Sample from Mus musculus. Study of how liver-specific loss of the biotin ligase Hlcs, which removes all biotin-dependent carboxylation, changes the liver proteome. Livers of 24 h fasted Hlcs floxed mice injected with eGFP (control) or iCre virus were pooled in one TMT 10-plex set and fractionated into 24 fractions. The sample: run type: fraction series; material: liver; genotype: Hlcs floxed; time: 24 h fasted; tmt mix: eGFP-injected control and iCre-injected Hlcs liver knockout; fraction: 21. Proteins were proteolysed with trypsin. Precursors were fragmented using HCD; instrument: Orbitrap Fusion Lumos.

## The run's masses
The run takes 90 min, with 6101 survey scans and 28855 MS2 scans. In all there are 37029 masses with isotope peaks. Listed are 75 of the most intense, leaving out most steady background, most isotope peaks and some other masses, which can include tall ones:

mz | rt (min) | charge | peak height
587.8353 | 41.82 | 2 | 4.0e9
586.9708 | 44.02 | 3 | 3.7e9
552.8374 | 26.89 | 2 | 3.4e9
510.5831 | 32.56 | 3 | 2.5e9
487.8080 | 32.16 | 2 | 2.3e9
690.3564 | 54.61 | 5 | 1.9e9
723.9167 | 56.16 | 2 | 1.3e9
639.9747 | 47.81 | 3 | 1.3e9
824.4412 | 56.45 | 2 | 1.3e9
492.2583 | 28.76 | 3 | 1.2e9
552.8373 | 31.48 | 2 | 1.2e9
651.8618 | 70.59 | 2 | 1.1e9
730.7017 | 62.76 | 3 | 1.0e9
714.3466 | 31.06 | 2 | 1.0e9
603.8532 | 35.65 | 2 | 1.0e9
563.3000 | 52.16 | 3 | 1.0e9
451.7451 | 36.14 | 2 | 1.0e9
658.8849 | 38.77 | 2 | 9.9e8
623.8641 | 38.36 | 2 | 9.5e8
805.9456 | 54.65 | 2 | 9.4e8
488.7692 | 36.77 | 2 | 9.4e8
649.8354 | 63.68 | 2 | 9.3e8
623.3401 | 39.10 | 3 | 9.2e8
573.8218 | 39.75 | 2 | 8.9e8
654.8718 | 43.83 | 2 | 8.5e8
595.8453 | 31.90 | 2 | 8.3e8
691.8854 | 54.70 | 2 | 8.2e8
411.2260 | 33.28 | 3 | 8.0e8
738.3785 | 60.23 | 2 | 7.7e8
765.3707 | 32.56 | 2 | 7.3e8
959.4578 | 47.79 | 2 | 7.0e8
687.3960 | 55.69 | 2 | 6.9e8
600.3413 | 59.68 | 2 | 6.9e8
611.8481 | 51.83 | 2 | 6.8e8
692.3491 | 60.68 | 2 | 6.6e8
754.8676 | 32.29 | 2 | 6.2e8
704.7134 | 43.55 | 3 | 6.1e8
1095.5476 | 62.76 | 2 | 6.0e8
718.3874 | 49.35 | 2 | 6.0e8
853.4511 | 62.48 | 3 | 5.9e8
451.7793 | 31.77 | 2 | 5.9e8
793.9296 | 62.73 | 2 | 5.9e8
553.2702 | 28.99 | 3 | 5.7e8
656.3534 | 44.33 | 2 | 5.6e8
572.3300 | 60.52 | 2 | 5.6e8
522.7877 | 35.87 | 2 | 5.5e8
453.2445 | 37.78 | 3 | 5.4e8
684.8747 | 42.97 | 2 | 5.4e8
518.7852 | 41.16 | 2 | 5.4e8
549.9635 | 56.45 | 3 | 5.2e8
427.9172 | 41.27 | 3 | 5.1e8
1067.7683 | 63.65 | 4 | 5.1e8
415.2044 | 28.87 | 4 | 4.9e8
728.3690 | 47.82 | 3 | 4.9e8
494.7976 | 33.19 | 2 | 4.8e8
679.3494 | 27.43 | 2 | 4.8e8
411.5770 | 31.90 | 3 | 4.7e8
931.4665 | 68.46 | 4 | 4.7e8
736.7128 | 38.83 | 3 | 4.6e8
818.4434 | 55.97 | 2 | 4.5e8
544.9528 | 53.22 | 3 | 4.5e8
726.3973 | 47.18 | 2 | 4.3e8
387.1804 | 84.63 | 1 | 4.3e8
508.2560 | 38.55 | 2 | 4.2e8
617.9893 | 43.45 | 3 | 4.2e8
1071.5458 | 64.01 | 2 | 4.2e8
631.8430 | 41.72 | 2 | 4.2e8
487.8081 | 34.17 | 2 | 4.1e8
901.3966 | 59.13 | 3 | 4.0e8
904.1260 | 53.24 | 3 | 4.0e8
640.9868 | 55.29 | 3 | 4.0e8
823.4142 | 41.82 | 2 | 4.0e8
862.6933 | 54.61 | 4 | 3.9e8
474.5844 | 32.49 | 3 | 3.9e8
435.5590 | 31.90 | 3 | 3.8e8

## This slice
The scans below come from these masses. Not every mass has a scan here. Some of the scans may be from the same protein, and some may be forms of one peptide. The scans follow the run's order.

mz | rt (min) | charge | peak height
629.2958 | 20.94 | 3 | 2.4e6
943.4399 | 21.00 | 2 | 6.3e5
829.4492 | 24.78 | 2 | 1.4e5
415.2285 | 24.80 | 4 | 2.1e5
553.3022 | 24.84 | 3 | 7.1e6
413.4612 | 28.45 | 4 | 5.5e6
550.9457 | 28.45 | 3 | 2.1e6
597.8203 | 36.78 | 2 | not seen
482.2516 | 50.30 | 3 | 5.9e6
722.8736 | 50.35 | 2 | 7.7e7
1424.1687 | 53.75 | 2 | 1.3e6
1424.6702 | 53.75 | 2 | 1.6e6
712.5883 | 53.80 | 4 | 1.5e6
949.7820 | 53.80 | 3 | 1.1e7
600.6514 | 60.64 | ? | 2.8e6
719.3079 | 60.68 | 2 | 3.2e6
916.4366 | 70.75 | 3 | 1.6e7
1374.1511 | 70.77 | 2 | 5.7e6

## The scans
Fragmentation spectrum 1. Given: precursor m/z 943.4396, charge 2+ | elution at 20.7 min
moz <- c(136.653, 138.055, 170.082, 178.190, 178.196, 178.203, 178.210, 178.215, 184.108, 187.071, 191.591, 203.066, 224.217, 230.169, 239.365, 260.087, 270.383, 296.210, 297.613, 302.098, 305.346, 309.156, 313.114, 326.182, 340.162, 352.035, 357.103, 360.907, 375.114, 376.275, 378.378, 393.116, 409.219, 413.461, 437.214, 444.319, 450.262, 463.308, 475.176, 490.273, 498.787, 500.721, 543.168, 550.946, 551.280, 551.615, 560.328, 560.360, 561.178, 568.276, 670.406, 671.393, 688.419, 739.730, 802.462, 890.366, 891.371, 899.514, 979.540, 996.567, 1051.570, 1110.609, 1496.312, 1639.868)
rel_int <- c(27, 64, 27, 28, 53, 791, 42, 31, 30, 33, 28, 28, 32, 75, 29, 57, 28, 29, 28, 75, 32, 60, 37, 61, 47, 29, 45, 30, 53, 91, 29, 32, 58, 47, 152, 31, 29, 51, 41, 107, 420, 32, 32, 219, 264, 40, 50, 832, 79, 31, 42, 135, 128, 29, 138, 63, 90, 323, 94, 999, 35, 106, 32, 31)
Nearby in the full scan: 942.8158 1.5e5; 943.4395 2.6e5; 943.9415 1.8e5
Likeliest peptide: DADSGDSQNPPNQPSK(+229.16)
Estimated confidence: 0.99
Assignments: 376.275 (y1 +K(+229.16)), 463.308 (y2 +S), 560.360 (y3 +P), 688.419 (y4 +Q), 802.462 (y5 +N), 899.514 (y6 +P), 996.567 (y7 +P), 1110.609 (y8 +N), 187.071 (b2 +DA), 302.098 (b3 +D), 561.178 (b6 +SGD), 670.406 (y4-H2O), 671.393 (y4-NH3), 979.540 (y7-NH3), 543.168 (b6-H2O), 203.066 (int DS), 260.087 (int DSG), 309.156 (int NPP), 340.162 (int QNP), 375.114 (int DSGD), 437.214 (int QNPP), 230.169 (tag ion)

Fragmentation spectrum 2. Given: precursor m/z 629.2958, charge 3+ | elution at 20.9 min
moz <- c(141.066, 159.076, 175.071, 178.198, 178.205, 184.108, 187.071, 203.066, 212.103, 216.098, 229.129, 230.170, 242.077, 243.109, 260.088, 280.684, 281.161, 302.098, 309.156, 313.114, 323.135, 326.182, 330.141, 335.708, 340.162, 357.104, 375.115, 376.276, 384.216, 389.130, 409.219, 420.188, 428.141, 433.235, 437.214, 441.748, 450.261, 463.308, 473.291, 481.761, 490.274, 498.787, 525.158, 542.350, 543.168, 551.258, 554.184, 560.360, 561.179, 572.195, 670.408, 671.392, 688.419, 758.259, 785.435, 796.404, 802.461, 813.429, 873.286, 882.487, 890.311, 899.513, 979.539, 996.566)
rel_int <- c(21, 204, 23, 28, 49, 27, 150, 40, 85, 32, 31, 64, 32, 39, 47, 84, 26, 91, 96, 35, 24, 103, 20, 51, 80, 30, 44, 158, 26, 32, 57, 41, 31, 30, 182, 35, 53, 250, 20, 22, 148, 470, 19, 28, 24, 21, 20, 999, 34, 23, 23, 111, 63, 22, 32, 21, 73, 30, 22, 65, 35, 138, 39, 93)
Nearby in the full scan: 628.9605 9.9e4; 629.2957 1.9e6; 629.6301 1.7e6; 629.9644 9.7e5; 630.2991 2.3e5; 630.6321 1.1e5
Same neutral mass as scan 1, at another charge and at about the same time. The peaks in common include that scan's b6, y1, y2, y3, y4, y5, y6 and y7.
Likeliest peptide: DADSGDSQNPPNQPSK(+229.16)
Estimated confidence: 0.99
Assignments: 376.276 (y1 +K(+229.16)), 463.308 (y2 +S), 560.360 (y3 +P), 280.684 (y3++), 688.419 (y4 +Q), 802.461 (y5 +N), 899.513 (y6 +P), 450.261 (y6++), 996.566 (y7 +P), 498.787 (y7++), 187.071 (b2 +DA), 302.098 (b3 +D), 389.130 (b4 +S), 561.179 (b6 +GD), 890.311 (b9 +SQN), 542.350 (y3-H2O), 670.408 (y4-H2O), 671.392 (y4-NH3), 335.708 (y4-H2O++), 785.435 (y5-NH3), 882.487 (y6-NH3), 441.748 (y6-NH3++), 979.539 (y7-NH3), 490.274 (y7-NH3++), 428.141 (b5-H2O), 543.168 (b6-H2O), 758.259 (b8-H2O), 873.286 (b9-NH3), 159.076 (a2), 175.071 (int DS-CO), 184.108 (int NP-CO), 203.066 (int DS), 212.103 (int NP), 216.098 (int SQ), 242.077 (int DSG-H2O), 243.109 (int QN), 260.088 (int DSG), 309.156 (int NPP), 330.141 (int SQN), 340.162 (int QNP), 375.115 (int DSGD), 437.214 (int QNPP), 230.170 (tag ion)

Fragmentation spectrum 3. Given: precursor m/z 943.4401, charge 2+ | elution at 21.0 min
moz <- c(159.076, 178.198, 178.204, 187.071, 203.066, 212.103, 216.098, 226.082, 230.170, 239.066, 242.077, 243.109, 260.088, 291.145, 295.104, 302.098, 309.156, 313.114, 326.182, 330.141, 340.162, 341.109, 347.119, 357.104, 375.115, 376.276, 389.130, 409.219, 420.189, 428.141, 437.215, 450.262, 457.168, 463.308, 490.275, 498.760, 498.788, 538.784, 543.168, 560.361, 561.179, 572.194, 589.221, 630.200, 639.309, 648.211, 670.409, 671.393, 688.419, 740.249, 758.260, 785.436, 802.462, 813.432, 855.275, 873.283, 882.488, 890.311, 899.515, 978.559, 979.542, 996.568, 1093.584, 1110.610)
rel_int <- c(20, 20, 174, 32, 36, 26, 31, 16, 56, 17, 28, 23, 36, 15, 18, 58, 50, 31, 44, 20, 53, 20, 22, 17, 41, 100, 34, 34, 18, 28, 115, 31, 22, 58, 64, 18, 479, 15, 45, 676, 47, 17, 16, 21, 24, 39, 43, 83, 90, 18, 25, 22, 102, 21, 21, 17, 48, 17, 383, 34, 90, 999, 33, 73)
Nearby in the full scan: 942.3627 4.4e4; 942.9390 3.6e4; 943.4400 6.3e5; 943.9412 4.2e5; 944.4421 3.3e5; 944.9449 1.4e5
The same neutral mass as scan 2, in a different charge state and at about the same time. Shared peaks include that scan's b9, y1, y2, y3, y4, y5, y6 and y7.
Likeliest peptide: DADSGDSQNPPNQPSK(+229.16)
Estimated confidence: 0.99
Assignments: 376.276 (y1 +K(+229.16)), 463.308 (y2 +S), 560.361 (y3 +P), 688.419 (y4 +Q), 802.462 (y5 +N), 899.515 (y6 +P), 996.568 (y7 +P), 1110.610 (y8 +N), 187.071 (b2 +DA), 302.098 (b3 +D), 389.130 (b4 +S), 561.179 (b6 +GD), 648.211 (b7 +S), 890.311 (b9 +QN), 670.409 (y4-H2O), 671.393 (y4-NH3), 785.436 (y5-NH3), 882.488 (y6-NH3), 978.559 (y7-H2O), 979.542 (y7-NH3), 1093.584 (y8-NH3), 428.141 (b5-H2O), 543.168 (b6-H2O), 630.200 (b7-H2O), 758.260 (b8-H2O), 873.283 (b9-NH3), 159.076 (a2), 203.066 (int DS), 212.103 (int NP), 216.098 (int SQ), 242.077 (int DSG-H2O), 243.109 (int QN), 260.088 (int DSG), 309.156 (int NPP), 330.141 (int SQN), 340.162 (int QNP), 347.119 (int SGDS), 375.115 (int DSGD), 437.215 (int QNPP), 230.170 (tag ion)

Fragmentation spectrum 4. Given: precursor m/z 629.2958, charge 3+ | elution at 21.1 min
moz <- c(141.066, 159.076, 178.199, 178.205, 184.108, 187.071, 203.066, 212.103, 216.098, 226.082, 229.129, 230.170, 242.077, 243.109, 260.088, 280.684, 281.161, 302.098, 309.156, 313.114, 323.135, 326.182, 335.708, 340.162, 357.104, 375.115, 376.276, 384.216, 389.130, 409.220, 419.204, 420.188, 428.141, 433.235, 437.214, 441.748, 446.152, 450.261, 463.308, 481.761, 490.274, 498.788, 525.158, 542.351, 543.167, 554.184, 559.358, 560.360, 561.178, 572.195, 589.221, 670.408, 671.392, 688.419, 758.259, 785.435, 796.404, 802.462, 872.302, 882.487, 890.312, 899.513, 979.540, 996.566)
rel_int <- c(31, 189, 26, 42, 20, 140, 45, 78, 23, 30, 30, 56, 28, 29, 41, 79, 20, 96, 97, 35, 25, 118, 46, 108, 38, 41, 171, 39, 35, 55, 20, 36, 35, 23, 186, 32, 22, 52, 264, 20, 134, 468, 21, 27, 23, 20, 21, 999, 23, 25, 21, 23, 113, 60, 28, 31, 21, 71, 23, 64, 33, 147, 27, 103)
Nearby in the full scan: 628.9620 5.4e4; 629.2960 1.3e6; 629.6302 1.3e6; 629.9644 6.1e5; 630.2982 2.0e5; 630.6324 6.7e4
Same precursor as scan 2 and at about the same time. Shared peaks include that scan's y3, y3++, y4, y5, y6, y6++, y7 and y7++.
Likeliest peptide: DADSGDSQNPPNQPSK(+229.16)
Estimated confidence: 0.99
Assignments: 376.276 (y1 +K(+229.16)), 463.308 (y2 +S), 560.360 (y3 +P), 280.684 (y3++), 688.419 (y4 +Q), 802.462 (y5 +N), 899.513 (y6 +P), 450.261 (y6++), 996.566 (y7 +P), 498.788 (y7++), 187.071 (b2 +DA), 302.098 (b3 +D), 389.130 (b4 +S), 446.152 (b5 +G), 561.178 (b6 +D), 890.312 (b9 +SQN), 542.351 (y3-H2O), 670.408 (y4-H2O), 671.392 (y4-NH3), 335.708 (y4-H2O++), 785.435 (y5-NH3), 882.487 (y6-NH3), 441.748 (y6-NH3++), 979.540 (y7-NH3), 490.274 (y7-NH3++), 428.141 (b5-H2O), 543.167 (b6-H2O), 758.259 (b8-H2O), 872.302 (b9-H2O), 159.076 (a2), 184.108 (int NP-CO), 203.066 (int DS), 212.103 (int NP), 216.098 (int SQ), 242.077 (int DSG-H2O), 243.109 (int QN), 260.088 (int DSG), 309.156 (int NPP), 340.162 (int QNP), 375.115 (int DSGD), 437.214 (int QNPP), 230.170 (tag ion)

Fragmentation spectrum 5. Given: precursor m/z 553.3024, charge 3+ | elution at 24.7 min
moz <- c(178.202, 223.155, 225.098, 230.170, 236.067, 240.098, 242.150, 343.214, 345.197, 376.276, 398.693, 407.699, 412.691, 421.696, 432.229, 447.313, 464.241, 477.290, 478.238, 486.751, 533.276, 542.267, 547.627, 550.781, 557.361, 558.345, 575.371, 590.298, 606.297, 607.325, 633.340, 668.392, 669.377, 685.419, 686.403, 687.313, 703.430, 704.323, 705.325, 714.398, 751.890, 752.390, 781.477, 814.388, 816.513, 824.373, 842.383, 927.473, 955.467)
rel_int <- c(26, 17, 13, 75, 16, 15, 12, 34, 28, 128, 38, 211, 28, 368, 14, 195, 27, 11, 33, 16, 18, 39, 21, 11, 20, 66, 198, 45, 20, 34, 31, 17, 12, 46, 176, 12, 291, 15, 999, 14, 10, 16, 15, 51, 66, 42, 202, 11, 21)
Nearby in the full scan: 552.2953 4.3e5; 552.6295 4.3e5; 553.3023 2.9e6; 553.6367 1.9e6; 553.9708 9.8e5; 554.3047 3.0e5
Likeliest peptide: (+229.16)-DSTGDHIQQAK(+229.16)
Estimated confidence: 0.99
Assignments: 376.276 (y1 +K(+229.16)), 447.313 (y2 +A), 575.371 (y3 +Q), 703.430 (y4 +Q), 816.513 (y5 +I), 477.290 (y6++ +H), 345.197 (b1 +(+229.16)-D), 432.229 (b2 +S), 533.276 (b3 +T), 590.298 (b4 +G), 705.325 (b5 +D), 842.383 (b6 +H), 421.696 (b6++), 955.467 (b7 +I), 478.238 (b7++), 542.267 (b8++ +Q), 606.297 (b9++ +Q), 557.361 (y3-H2O), 558.345 (y3-NH3), 685.419 (y4-H2O), 686.403 (y4-NH3), 687.313 (b5-H2O), 824.373 (b6-H2O), 412.691 (b6-H2O++), 814.388 (a6), 927.473 (a7), 547.627 (precursor-NH3+++), 242.150 (int IQ), 230.170 (tag ion)

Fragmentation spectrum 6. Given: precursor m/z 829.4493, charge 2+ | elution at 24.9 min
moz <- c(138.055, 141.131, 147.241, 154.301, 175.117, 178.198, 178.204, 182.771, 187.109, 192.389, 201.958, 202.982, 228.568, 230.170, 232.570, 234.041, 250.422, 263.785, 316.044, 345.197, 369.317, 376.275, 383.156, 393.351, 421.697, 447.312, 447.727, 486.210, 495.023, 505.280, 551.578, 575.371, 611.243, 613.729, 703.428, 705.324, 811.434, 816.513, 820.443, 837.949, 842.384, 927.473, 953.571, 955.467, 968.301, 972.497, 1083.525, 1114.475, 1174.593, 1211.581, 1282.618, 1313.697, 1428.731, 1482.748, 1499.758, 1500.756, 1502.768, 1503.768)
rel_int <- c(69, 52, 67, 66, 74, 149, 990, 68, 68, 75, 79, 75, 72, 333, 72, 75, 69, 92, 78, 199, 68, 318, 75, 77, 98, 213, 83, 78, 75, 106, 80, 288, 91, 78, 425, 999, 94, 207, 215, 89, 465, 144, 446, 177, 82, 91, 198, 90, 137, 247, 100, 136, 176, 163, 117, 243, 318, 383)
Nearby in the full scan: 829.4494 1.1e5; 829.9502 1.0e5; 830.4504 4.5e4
Same neutral mass as scan 5, at another charge and at about the same time. Recurring here: scan 5's b6, b6++, b7, y1, y2, y3, y4 and y5.
Likeliest peptide: (+229.16)-DSTGDHIQQAK(+229.16)
Estimated confidence: 0.99
Assignments: 376.275 (y1 +K(+229.16)), 447.312 (y2 +A), 575.371 (y3 +Q), 703.428 (y4 +Q), 816.513 (y5 +I), 953.571 (y6 +H), 1313.697 (y10), 345.197 (b1 +(+229.16)-D), 705.324 (b5), 842.384 (b6 +H), 421.697 (b6++), 955.467 (b7 +I), 1083.525 (b8 +Q), 1211.581 (b9 +Q), 1282.618 (b10 +A), 505.280 (a3), 927.473 (a7), 820.443 (precursor-H2O++), 230.170 (tag ion)

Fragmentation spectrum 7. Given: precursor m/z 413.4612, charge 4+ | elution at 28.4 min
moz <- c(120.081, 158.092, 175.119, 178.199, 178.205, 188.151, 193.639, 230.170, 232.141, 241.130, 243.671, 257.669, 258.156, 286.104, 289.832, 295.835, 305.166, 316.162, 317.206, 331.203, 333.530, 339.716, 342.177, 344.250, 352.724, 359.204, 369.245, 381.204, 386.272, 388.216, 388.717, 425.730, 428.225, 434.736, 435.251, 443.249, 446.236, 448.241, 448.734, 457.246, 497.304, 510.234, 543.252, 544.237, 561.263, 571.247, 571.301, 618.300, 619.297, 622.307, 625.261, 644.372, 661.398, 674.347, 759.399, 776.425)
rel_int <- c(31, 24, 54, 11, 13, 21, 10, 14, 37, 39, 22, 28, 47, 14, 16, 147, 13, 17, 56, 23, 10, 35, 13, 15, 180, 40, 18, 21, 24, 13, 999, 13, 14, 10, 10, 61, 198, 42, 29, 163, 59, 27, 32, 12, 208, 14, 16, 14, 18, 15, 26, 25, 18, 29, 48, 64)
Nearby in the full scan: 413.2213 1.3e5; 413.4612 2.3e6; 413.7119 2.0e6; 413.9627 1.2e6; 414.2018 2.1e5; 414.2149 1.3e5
Likeliest peptide: (+229.16)-RQFDHLDSTM(+15.99)R
Estimated confidence: 0.99
Assignments: 175.119 (y1 +R), 510.234 (y4 +STM(+15.99)), 625.261 (y5 +D), 386.272 (b1 +(+229.16)-R), 193.639 (b1++), 257.669 (b2++ +Q), 661.398 (b3 +F), 331.203 (b3++), 776.425 (b4 +D), 388.717 (b4++), 457.246 (b5++ +H), 305.166 (b5+++), 571.301 (b7++ +LD), 381.204 (b7+++), 158.092 (y1-NH3), 258.156 (y2-CH4SO), 359.204 (y3-CH4SO), 446.236 (y4-CH4SO), 561.263 (y5-CH4SO), 674.347 (y6-CH4SO), 497.304 (b2-NH3), 644.372 (b3-NH3), 759.399 (b4-NH3), 448.241 (b5-H2O++), 448.734 (b5-NH3++), 120.081 (F immonium), 230.170 (tag ion)

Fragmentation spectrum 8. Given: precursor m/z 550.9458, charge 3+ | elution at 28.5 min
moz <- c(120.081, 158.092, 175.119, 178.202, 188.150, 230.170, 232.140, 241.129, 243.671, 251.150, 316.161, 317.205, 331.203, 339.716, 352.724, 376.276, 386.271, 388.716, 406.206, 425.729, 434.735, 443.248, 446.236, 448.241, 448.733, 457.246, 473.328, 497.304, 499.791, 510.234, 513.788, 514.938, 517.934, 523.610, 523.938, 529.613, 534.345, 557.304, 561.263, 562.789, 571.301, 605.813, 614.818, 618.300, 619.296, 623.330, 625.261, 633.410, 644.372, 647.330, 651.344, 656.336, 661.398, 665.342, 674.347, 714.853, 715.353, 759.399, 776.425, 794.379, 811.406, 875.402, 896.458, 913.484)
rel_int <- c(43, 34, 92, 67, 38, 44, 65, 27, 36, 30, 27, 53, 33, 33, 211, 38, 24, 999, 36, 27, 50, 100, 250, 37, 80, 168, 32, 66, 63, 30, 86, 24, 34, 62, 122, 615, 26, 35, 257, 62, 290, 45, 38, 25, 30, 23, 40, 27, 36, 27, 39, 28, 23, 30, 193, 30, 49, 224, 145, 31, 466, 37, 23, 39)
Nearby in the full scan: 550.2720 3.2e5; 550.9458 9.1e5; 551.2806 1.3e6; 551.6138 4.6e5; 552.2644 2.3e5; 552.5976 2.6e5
The same neutral mass as scan 7, at another charge and at about the same time. The peaks in common include scan 7's b3++, b4, b4++, b5++, b7++, y1, y4 and y5.
Likeliest peptide: (+229.16)-RQFDHLDSTM(+15.99)R
Estimated confidence: 0.99
Assignments: 175.119 (y1 +R), 510.234 (y4 +STM(+15.99)), 625.261 (y5 +D), 875.402 (y7 +HL), 386.271 (b1 +(+229.16)-R), 661.398 (b3 +QF), 331.203 (b3++), 776.425 (b4 +D), 388.716 (b4++), 913.484 (b5 +H), 457.246 (b5++), 513.788 (b6++ +L), 571.301 (b7++ +D), 614.818 (b8++ +S), 665.342 (b9++ +T), 158.092 (y1-NH3), 446.236 (y4-CH4SO), 561.263 (y5-CH4SO), 674.347 (y6-CH4SO), 811.406 (y7-CH4SO), 497.304 (b2-NH3), 644.372 (b3-NH3), 759.399 (b4-NH3), 896.458 (b5-NH3), 448.241 (b5-H2O++), 448.733 (b5-NH3++), 562.789 (b7-NH3++), 605.813 (b8-H2O++), 656.336 (b9-H2O++), 633.410 (a3), 529.613 (precursor-CH4SO+++), 251.150 (int HL), 120.081 (F immonium), 230.170 (tag ion)

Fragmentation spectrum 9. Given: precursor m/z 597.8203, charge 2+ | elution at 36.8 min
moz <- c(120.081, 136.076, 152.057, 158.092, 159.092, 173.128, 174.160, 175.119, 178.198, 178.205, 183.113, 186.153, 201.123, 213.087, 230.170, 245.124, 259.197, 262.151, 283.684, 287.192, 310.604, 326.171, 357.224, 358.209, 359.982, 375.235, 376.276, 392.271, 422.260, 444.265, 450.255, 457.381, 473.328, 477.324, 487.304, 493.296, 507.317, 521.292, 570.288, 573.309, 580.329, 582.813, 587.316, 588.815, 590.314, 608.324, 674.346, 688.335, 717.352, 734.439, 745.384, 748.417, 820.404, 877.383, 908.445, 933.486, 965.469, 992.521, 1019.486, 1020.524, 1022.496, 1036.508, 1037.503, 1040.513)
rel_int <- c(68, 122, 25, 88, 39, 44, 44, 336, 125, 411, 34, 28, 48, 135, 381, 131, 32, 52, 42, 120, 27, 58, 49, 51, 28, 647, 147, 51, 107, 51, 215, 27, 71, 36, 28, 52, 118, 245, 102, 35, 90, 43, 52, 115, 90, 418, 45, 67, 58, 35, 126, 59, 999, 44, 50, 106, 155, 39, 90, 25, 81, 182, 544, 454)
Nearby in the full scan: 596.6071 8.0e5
Likeliest peptide: (+229.16)-GYASPDLSR
Estimated confidence: 0.99
Assignments: 175.119 (y1 +R), 262.151 (y2 +S), 375.235 (y3 +L), 587.316 (y5 +PD), 674.346 (y6 +S), 745.384 (y7 +A), 908.445 (y8 +Y), 287.192 (b1 +(+229.16)-G), 450.255 (b2 +Y), 521.292 (b3 +A), 608.324 (b4 +S), 820.404 (b6 +PD), 933.486 (b7 +L), 1020.524 (b8 +S), 158.092 (y1-NH3), 245.124 (y2-NH3), 357.224 (y3-H2O), 358.209 (y3-NH3), 570.288 (y5-NH3), 590.314 (b4-H2O), 259.197 (a1), 422.260 (a2), 493.296 (a3), 580.329 (a4), 992.521 (a8), 588.815 (precursor-H2O++), 173.128 (int LS-CO), 183.113 (int LS-H2O), 201.123 (int LS), 213.087 (int PD), 326.171 (int PDL), 136.076 (Y immonium), 230.170 (tag ion)

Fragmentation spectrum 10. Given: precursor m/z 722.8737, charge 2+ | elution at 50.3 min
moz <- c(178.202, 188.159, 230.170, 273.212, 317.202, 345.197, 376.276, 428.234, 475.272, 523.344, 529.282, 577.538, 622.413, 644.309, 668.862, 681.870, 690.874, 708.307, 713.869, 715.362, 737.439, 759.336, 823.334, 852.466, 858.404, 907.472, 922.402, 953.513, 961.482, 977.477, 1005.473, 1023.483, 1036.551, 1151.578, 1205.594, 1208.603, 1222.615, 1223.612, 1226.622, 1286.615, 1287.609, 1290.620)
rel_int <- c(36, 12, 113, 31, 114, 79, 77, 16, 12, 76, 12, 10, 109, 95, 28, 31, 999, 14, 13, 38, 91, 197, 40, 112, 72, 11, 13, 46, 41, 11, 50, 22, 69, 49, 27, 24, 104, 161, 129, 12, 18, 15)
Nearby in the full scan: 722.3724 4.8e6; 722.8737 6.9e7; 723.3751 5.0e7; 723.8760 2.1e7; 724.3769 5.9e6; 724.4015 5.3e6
Likeliest peptide: (+229.16)-DM(+15.99)TDDVFK(+229.16)
Estimated confidence: 0.99
Assignments: 376.276 (y1 +K(+229.16)), 523.344 (y2 +F), 622.413 (y3 +V), 737.439 (y4 +D), 852.466 (y5 +D), 953.513 (y6 +T), 345.197 (b1 +(+229.16)-D), 708.307 (b4 +M(+15.99)TD), 823.334 (b5 +D), 922.402 (b6 +V), 1036.551 (y7-CH4SO), 428.234 (b2-CH4SO), 529.282 (b3-CH4SO), 644.309 (b4-CH4SO), 759.336 (b5-CH4SO), 858.404 (b6-CH4SO), 1005.473 (b7-CH4SO), 317.202 (a1), 690.874 (precursor-CH4SO++), 713.869 (precursor-H2O++), 230.170 (tag ion)

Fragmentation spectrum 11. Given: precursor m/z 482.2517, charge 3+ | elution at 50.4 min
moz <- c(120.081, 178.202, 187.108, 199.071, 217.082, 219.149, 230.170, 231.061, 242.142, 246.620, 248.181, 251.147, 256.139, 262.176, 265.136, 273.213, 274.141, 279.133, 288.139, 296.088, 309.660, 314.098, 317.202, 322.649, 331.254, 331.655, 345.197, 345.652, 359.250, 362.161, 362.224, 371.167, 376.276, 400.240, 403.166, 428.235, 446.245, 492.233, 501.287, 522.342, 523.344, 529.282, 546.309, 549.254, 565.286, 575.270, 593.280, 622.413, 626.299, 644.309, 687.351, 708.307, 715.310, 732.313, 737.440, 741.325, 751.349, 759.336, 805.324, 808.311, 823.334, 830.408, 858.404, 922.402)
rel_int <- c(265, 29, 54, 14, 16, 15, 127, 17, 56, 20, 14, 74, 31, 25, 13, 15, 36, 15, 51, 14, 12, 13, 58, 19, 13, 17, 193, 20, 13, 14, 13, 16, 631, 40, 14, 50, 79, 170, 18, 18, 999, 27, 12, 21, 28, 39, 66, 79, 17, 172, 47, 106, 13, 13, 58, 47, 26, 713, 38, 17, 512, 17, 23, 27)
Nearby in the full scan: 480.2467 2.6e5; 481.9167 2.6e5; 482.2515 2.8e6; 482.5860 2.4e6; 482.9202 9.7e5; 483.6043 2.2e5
Same neutral mass as scan 10, in a different charge state and at about the same time. Recurring here: scan 10's b1, b4, b5, b6, y1, y2, y3 and y4.
Likeliest peptide: (+229.16)-DM(+15.99)TDDVFK(+229.16)
Estimated confidence: 0.99
Assignments: 376.276 (y1 +K(+229.16)), 523.344 (y2 +F), 262.176 (y2++), 622.413 (y3 +V), 737.440 (y4 +D), 345.197 (b1 +(+229.16)-D), 492.233 (b2 +M(+15.99)), 593.280 (b3 +T), 708.307 (b4 +D), 823.334 (b5 +D), 922.402 (b6 +V), 359.250 (y1-NH3), 428.235 (b2-CH4SO), 529.282 (b3-CH4SO), 575.270 (b3-H2O), 644.309 (b4-CH4SO), 759.336 (b5-CH4SO), 805.324 (b5-H2O), 858.404 (b6-CH4SO), 317.202 (a1), 565.286 (a3), 199.071 (int TD-H2O), 217.082 (int TD), 231.061 (int DD), 120.081 (F immonium), 230.170 (tag ion)

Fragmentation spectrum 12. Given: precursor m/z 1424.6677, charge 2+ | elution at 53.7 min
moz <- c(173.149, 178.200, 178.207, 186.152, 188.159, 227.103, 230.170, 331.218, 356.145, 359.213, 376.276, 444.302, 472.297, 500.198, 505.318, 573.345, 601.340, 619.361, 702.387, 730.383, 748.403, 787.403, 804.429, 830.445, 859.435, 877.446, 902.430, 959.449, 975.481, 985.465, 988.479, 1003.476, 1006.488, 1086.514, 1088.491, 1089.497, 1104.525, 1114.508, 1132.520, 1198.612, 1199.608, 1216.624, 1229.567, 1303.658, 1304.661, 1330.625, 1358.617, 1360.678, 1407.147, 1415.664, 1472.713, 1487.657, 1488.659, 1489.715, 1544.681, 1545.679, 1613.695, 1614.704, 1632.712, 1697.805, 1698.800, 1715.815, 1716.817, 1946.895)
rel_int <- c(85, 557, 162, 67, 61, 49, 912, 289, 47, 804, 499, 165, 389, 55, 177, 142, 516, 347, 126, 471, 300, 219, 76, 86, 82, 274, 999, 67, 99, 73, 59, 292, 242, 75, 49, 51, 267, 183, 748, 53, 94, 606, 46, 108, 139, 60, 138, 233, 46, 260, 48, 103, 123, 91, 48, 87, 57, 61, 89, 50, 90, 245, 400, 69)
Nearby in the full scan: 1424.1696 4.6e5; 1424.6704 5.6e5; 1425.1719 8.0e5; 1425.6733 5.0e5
Likeliest peptide: (+229.16)-EIEEGDTEPEEGSPLEEENEK(+229.16) at M+1
Estimated confidence: 0.99
Assignments: 376.276 (y1 +K(+229.16)), 505.318 (y2 +E), 619.361 (y3 +N), 748.403 (y4 +E), 877.446 (y5 +E), 1006.488 (y6 +E), 1216.624 (y8 +PL), 1303.658 (y9 +S), 1360.678 (y10 +G), 1489.715 (y11 +E), 1715.815 (y13 +PE), 359.213 (b1 +(+229.16)-E), 472.297 (b2 +I), 601.340 (b3 +E), 730.383 (b4 +E), 787.403 (b5 +G), 902.430 (b6 +D), 1003.476 (b7 +T), 1132.520 (b8 +E), 1229.567 (b9 +P), 1358.617 (b10 +E), 1487.657 (b11 +E), 1544.681 (b12 +G), 859.435 (y5-H2O), 988.479 (y6-H2O), 1198.612 (y8-H2O), 1199.608 (y8-NH3), 1697.805 (y13-H2O), 1698.800 (y13-NH3), 985.465 (b7-H2O), 1114.508 (b8-H2O), 1613.695 (b13-H2O), 331.218 (a1), 444.302 (a2), 573.345 (a3), 702.387 (a4), 975.481 (a7), 1104.525 (a8), 1330.625 (a10), 1415.664 (precursor-NH3++), 227.103 (int EP), 356.145 (int EPE), 500.198 (int PEEGS), 230.170 (tag ion), 1304.661 (y9 13C), 1488.659 (b11 13C), 1545.679 (b12 13C), 1614.704 (b13-H2O 13C), 1716.817 (y13 13C)

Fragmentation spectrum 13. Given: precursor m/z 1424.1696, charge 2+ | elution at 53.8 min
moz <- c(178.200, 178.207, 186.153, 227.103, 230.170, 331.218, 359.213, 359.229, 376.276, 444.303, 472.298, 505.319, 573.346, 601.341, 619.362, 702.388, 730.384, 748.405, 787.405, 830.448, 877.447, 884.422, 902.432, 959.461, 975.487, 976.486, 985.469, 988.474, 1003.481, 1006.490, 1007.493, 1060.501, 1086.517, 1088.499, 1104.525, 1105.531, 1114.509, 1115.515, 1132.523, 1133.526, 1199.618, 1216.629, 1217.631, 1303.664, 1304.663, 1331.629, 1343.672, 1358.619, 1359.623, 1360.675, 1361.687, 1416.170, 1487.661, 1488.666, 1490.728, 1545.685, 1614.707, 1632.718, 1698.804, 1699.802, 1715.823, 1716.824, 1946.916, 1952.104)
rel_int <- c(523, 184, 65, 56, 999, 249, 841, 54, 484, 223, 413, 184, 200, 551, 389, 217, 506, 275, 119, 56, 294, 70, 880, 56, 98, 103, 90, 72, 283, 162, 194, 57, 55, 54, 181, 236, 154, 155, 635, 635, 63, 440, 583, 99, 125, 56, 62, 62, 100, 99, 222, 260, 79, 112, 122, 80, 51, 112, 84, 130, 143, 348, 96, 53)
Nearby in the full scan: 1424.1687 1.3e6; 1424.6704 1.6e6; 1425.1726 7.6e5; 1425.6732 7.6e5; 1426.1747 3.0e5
Likeliest peptide: (+229.16)-EIEEGDTEPEEGSPLEEENEK(+229.16)
Estimated confidence: 0.99
Assignments: 376.276 (y1 +K(+229.16)), 505.319 (y2 +E), 619.362 (y3 +N), 748.405 (y4 +E), 877.447 (y5 +E), 1006.490 (y6 +E), 1216.629 (y8 +PL), 1303.664 (y9 +S), 1360.675 (y10 +G), 1715.823 (y13 +PEE), 359.213 (b1 +(+229.16)-E), 472.298 (b2 +I), 601.341 (b3 +E), 730.384 (b4 +E), 787.405 (b5 +G), 902.432 (b6 +D), 1003.481 (b7 +T), 1132.523 (b8 +E), 1358.619 (b10 +PE), 1487.661 (b11 +E), 988.474 (y6-H2O), 1698.804 (y13-NH3), 884.422 (b6-H2O), 985.469 (b7-H2O), 1114.509 (b8-H2O), 331.218 (a1), 444.303 (a2), 573.346 (a3), 702.388 (a4), 975.487 (a7), 1104.525 (a8), 227.103 (int EP), 230.170 (tag ion), 976.486 (a7 13C), 1007.493 (y6 13C), 1105.531 (a8 13C), 1115.515 (b8-H2O 13C), 1133.526 (b8 13C), 1217.631 (y8 13C), 1304.663 (y9 13C), 1359.623 (b10 13C), 1488.666 (b11 13C), 1699.802 (y13-NH3 13C)

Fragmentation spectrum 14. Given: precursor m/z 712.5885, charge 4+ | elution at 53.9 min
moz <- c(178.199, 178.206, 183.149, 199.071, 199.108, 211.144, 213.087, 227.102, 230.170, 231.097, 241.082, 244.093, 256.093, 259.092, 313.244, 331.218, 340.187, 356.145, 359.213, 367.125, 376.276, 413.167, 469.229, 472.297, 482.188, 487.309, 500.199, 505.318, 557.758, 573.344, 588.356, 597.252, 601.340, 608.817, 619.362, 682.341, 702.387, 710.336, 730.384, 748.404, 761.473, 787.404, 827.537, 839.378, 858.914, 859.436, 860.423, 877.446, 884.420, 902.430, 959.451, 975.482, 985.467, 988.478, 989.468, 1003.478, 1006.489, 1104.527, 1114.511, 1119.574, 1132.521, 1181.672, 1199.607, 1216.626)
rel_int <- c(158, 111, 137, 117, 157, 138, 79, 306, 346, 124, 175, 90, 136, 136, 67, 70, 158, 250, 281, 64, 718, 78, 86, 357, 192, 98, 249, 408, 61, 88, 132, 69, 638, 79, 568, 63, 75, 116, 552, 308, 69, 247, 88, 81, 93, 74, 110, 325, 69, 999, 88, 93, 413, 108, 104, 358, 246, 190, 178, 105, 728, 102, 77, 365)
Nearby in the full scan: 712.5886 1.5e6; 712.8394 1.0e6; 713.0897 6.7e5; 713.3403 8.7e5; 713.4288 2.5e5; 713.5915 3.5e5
The same neutral mass as scan 13, at another charge and at about the same time. Recurring here: scan 13's b8, y1, y2, y3, y4, y5, y6 and y8.
Likeliest peptide: (+229.16)-EIEEGDTEPEEGSPLEEENEK(+229.16)
Estimated confidence: 0.99
Assignments: 376.276 (y1 +K(+229.16)), 505.318 (y2 +E), 619.362 (y3 +N), 748.404 (y4 +E), 877.446 (y5 +E), 1006.489 (y6 +E), 1119.574 (y7 +L), 1216.626 (y8 +P), 608.817 (y8++), 359.213 (b1 +(+229.16)-E), 472.297 (b2 +I), 601.340 (b3 +E), 730.384 (b4 +E), 787.404 (b5 +G), 902.430 (b6 +D), 1003.478 (b7 +T), 1132.521 (b8 +E), 487.309 (y2-H2O), 859.436 (y5-H2O), 860.423 (y5-NH3), 988.478 (y6-H2O), 989.468 (y6-NH3), 1199.607 (y8-NH3), 884.420 (b6-H2O), 985.467 (b7-H2O), 1114.511 (b8-H2O), 331.218 (a1), 573.344 (a3), 702.387 (a4), 975.482 (a7), 1104.527 (a8), 183.149 (int PL-CO), 199.108 (int EP-CO), 211.144 (int PL), 213.087 (int TE-H2O), 227.102 (int EP), 231.097 (int TE), 241.082 (int EE-H2O), 244.093 (int EN), 259.092 (int EE), 340.187 (int PLE), 356.145 (int EPE), 413.167 (int PEEG), 469.229 (int PLEE), 500.199 (int PEEGS), 597.252 (int PEEGSP), 230.170 (tag ion)

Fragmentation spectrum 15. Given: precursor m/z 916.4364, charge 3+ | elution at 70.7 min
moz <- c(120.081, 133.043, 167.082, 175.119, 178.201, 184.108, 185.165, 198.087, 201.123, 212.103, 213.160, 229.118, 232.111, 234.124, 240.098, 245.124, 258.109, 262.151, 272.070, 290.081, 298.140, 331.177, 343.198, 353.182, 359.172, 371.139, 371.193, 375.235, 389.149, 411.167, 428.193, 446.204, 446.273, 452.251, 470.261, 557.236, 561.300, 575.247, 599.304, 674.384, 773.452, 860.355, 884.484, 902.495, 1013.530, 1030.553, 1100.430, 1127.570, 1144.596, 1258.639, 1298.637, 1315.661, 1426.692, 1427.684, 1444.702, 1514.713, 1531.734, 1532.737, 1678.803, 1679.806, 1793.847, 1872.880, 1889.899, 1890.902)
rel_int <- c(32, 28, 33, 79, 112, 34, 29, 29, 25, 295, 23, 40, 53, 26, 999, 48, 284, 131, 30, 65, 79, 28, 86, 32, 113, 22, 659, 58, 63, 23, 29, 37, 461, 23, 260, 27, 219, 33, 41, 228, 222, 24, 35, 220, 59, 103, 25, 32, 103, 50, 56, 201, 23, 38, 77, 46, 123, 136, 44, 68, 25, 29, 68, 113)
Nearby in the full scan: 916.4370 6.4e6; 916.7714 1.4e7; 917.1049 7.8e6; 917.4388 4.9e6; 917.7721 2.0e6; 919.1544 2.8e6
Likeliest peptide: (+42.01)-SQLVEC(+57.02)VPNFSEGNNQEVIDAISR
Estimated confidence: 0.99
Assignments: 175.119 (y1 +R), 262.151 (y2 +S), 375.235 (y3 +I), 446.273 (y4 +A), 561.300 (y5 +D), 674.384 (y6 +I), 773.452 (y7 +V), 902.495 (y8 +E), 1030.553 (y9 +Q), 1144.596 (y10 +N), 1258.639 (y11 +N), 1315.661 (y12 +G), 1444.702 (y13 +E), 1531.734 (y14 +S), 1678.803 (y15 +F), 1889.899 (y17 +PN), 258.109 (b2 +(+42.01)-SQ), 371.193 (b3 +L), 470.261 (b4 +V), 599.304 (b5 +E), 245.124 (y2-NH3), 884.484 (y8-H2O), 1013.530 (y9-NH3), 1127.570 (y10-NH3), 1298.637 (y12-NH3), 1426.692 (y13-H2O), 1427.684 (y13-NH3), 1514.713 (y14-NH3), 1872.880 (y17-NH3), 240.098 (b2-H2O), 353.182 (b3-H2O), 452.251 (b4-H2O), 343.198 (a3), 184.108 (int PN-CO), 185.165 (int LV-CO), 201.123 (int IS), 212.103 (int PN), 213.160 (int LV), 229.118 (int VE), 272.070 (int EC(+57.02)-H2O), 290.081 (int EC(+57.02)), 359.172 (int PNF), 371.139 (int VEC(+57.02)-H2O), 389.149 (int VEC(+57.02)), 446.204 (int PNFS), 575.247 (int PNFSE), 120.081 (F immonium), 133.043 (C(cam) immonium), 1532.737 (y14 13C), 1679.806 (y15 13C), 1890.902 (y17 13C)

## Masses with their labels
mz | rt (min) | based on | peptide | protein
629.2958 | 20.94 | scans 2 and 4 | DADSGDSQNPPNQPSK(+229.16) | Tgoln1 (or a close relative)
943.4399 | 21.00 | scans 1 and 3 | DADSGDSQNPPNQPSK(+229.16) | Tgoln1 (or a close relative)
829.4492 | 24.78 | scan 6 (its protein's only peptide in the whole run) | (+229.16)-DSTGDHIQQAK(+229.16) | Vsig4 (rests on one peptide)
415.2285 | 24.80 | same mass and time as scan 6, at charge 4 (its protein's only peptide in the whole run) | (+229.16)-DSTGDHIQQAK(+229.16) | Vsig4 (rests on one peptide)
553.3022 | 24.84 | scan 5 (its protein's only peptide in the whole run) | (+229.16)-DSTGDHIQQAK(+229.16) | Vsig4 (rests on one peptide)
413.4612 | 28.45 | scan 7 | (+229.16)-RQFDHLDSTM(+15.99)R | Ftcd
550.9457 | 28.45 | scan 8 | (+229.16)-RQFDHLDSTM(+15.99)R | Ftcd
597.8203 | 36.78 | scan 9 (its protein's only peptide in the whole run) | (+229.16)-GYASPDLSR | Raf1 (rests on one peptide)
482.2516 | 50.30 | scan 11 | (+229.16)-DM(+15.99)TDDVFK(+229.16) | Ftcd
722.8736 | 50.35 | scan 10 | (+229.16)-DM(+15.99)TDDVFK(+229.16) | Ftcd
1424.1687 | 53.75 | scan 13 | (+229.16)-EIEEGDTEPEEGSPLEEENEK(+229.16) | Tgoln1 (or a close relative)
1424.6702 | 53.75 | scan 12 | (+229.16)-EIEEGDTEPEEGSPLEEENEK(+229.16) at M+1 | Tgoln1 (or a close relative)
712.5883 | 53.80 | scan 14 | (+229.16)-EIEEGDTEPEEGSPLEEENEK(+229.16) | Tgoln1 (or a close relative)
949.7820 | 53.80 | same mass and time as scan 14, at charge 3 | (+229.16)-EIEEGDTEPEEGSPLEEENEK(+229.16) | Tgoln1 (or a close relative)
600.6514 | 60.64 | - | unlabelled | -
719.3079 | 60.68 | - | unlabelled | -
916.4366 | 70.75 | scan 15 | (+42.01)-SQLVEC(+57.02)VPNFSEGNNQEVIDAISR | Ftcd
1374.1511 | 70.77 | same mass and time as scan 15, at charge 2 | (+42.01)-SQLVEC(+57.02)VPNFSEGNNQEVIDAISR | Ftcd

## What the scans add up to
- Scans 1, 2, 3, 4, 12, 13 and 14: 2 peptides of Trans-Golgi network integral membrane protein 1 (Tgoln1, Q62313). These scans cover residues 25-40 and 241-261 of its 353 residues. Each could also come from a close relative.
- Scans 7, 8, 10, 11 and 15: 3 peptides of Formimidoyltransferase-cyclodeaminase (Ftcd, Q91XD4). These scans cover residues 2-25, 382-392 and 504-511 of its 541 residues.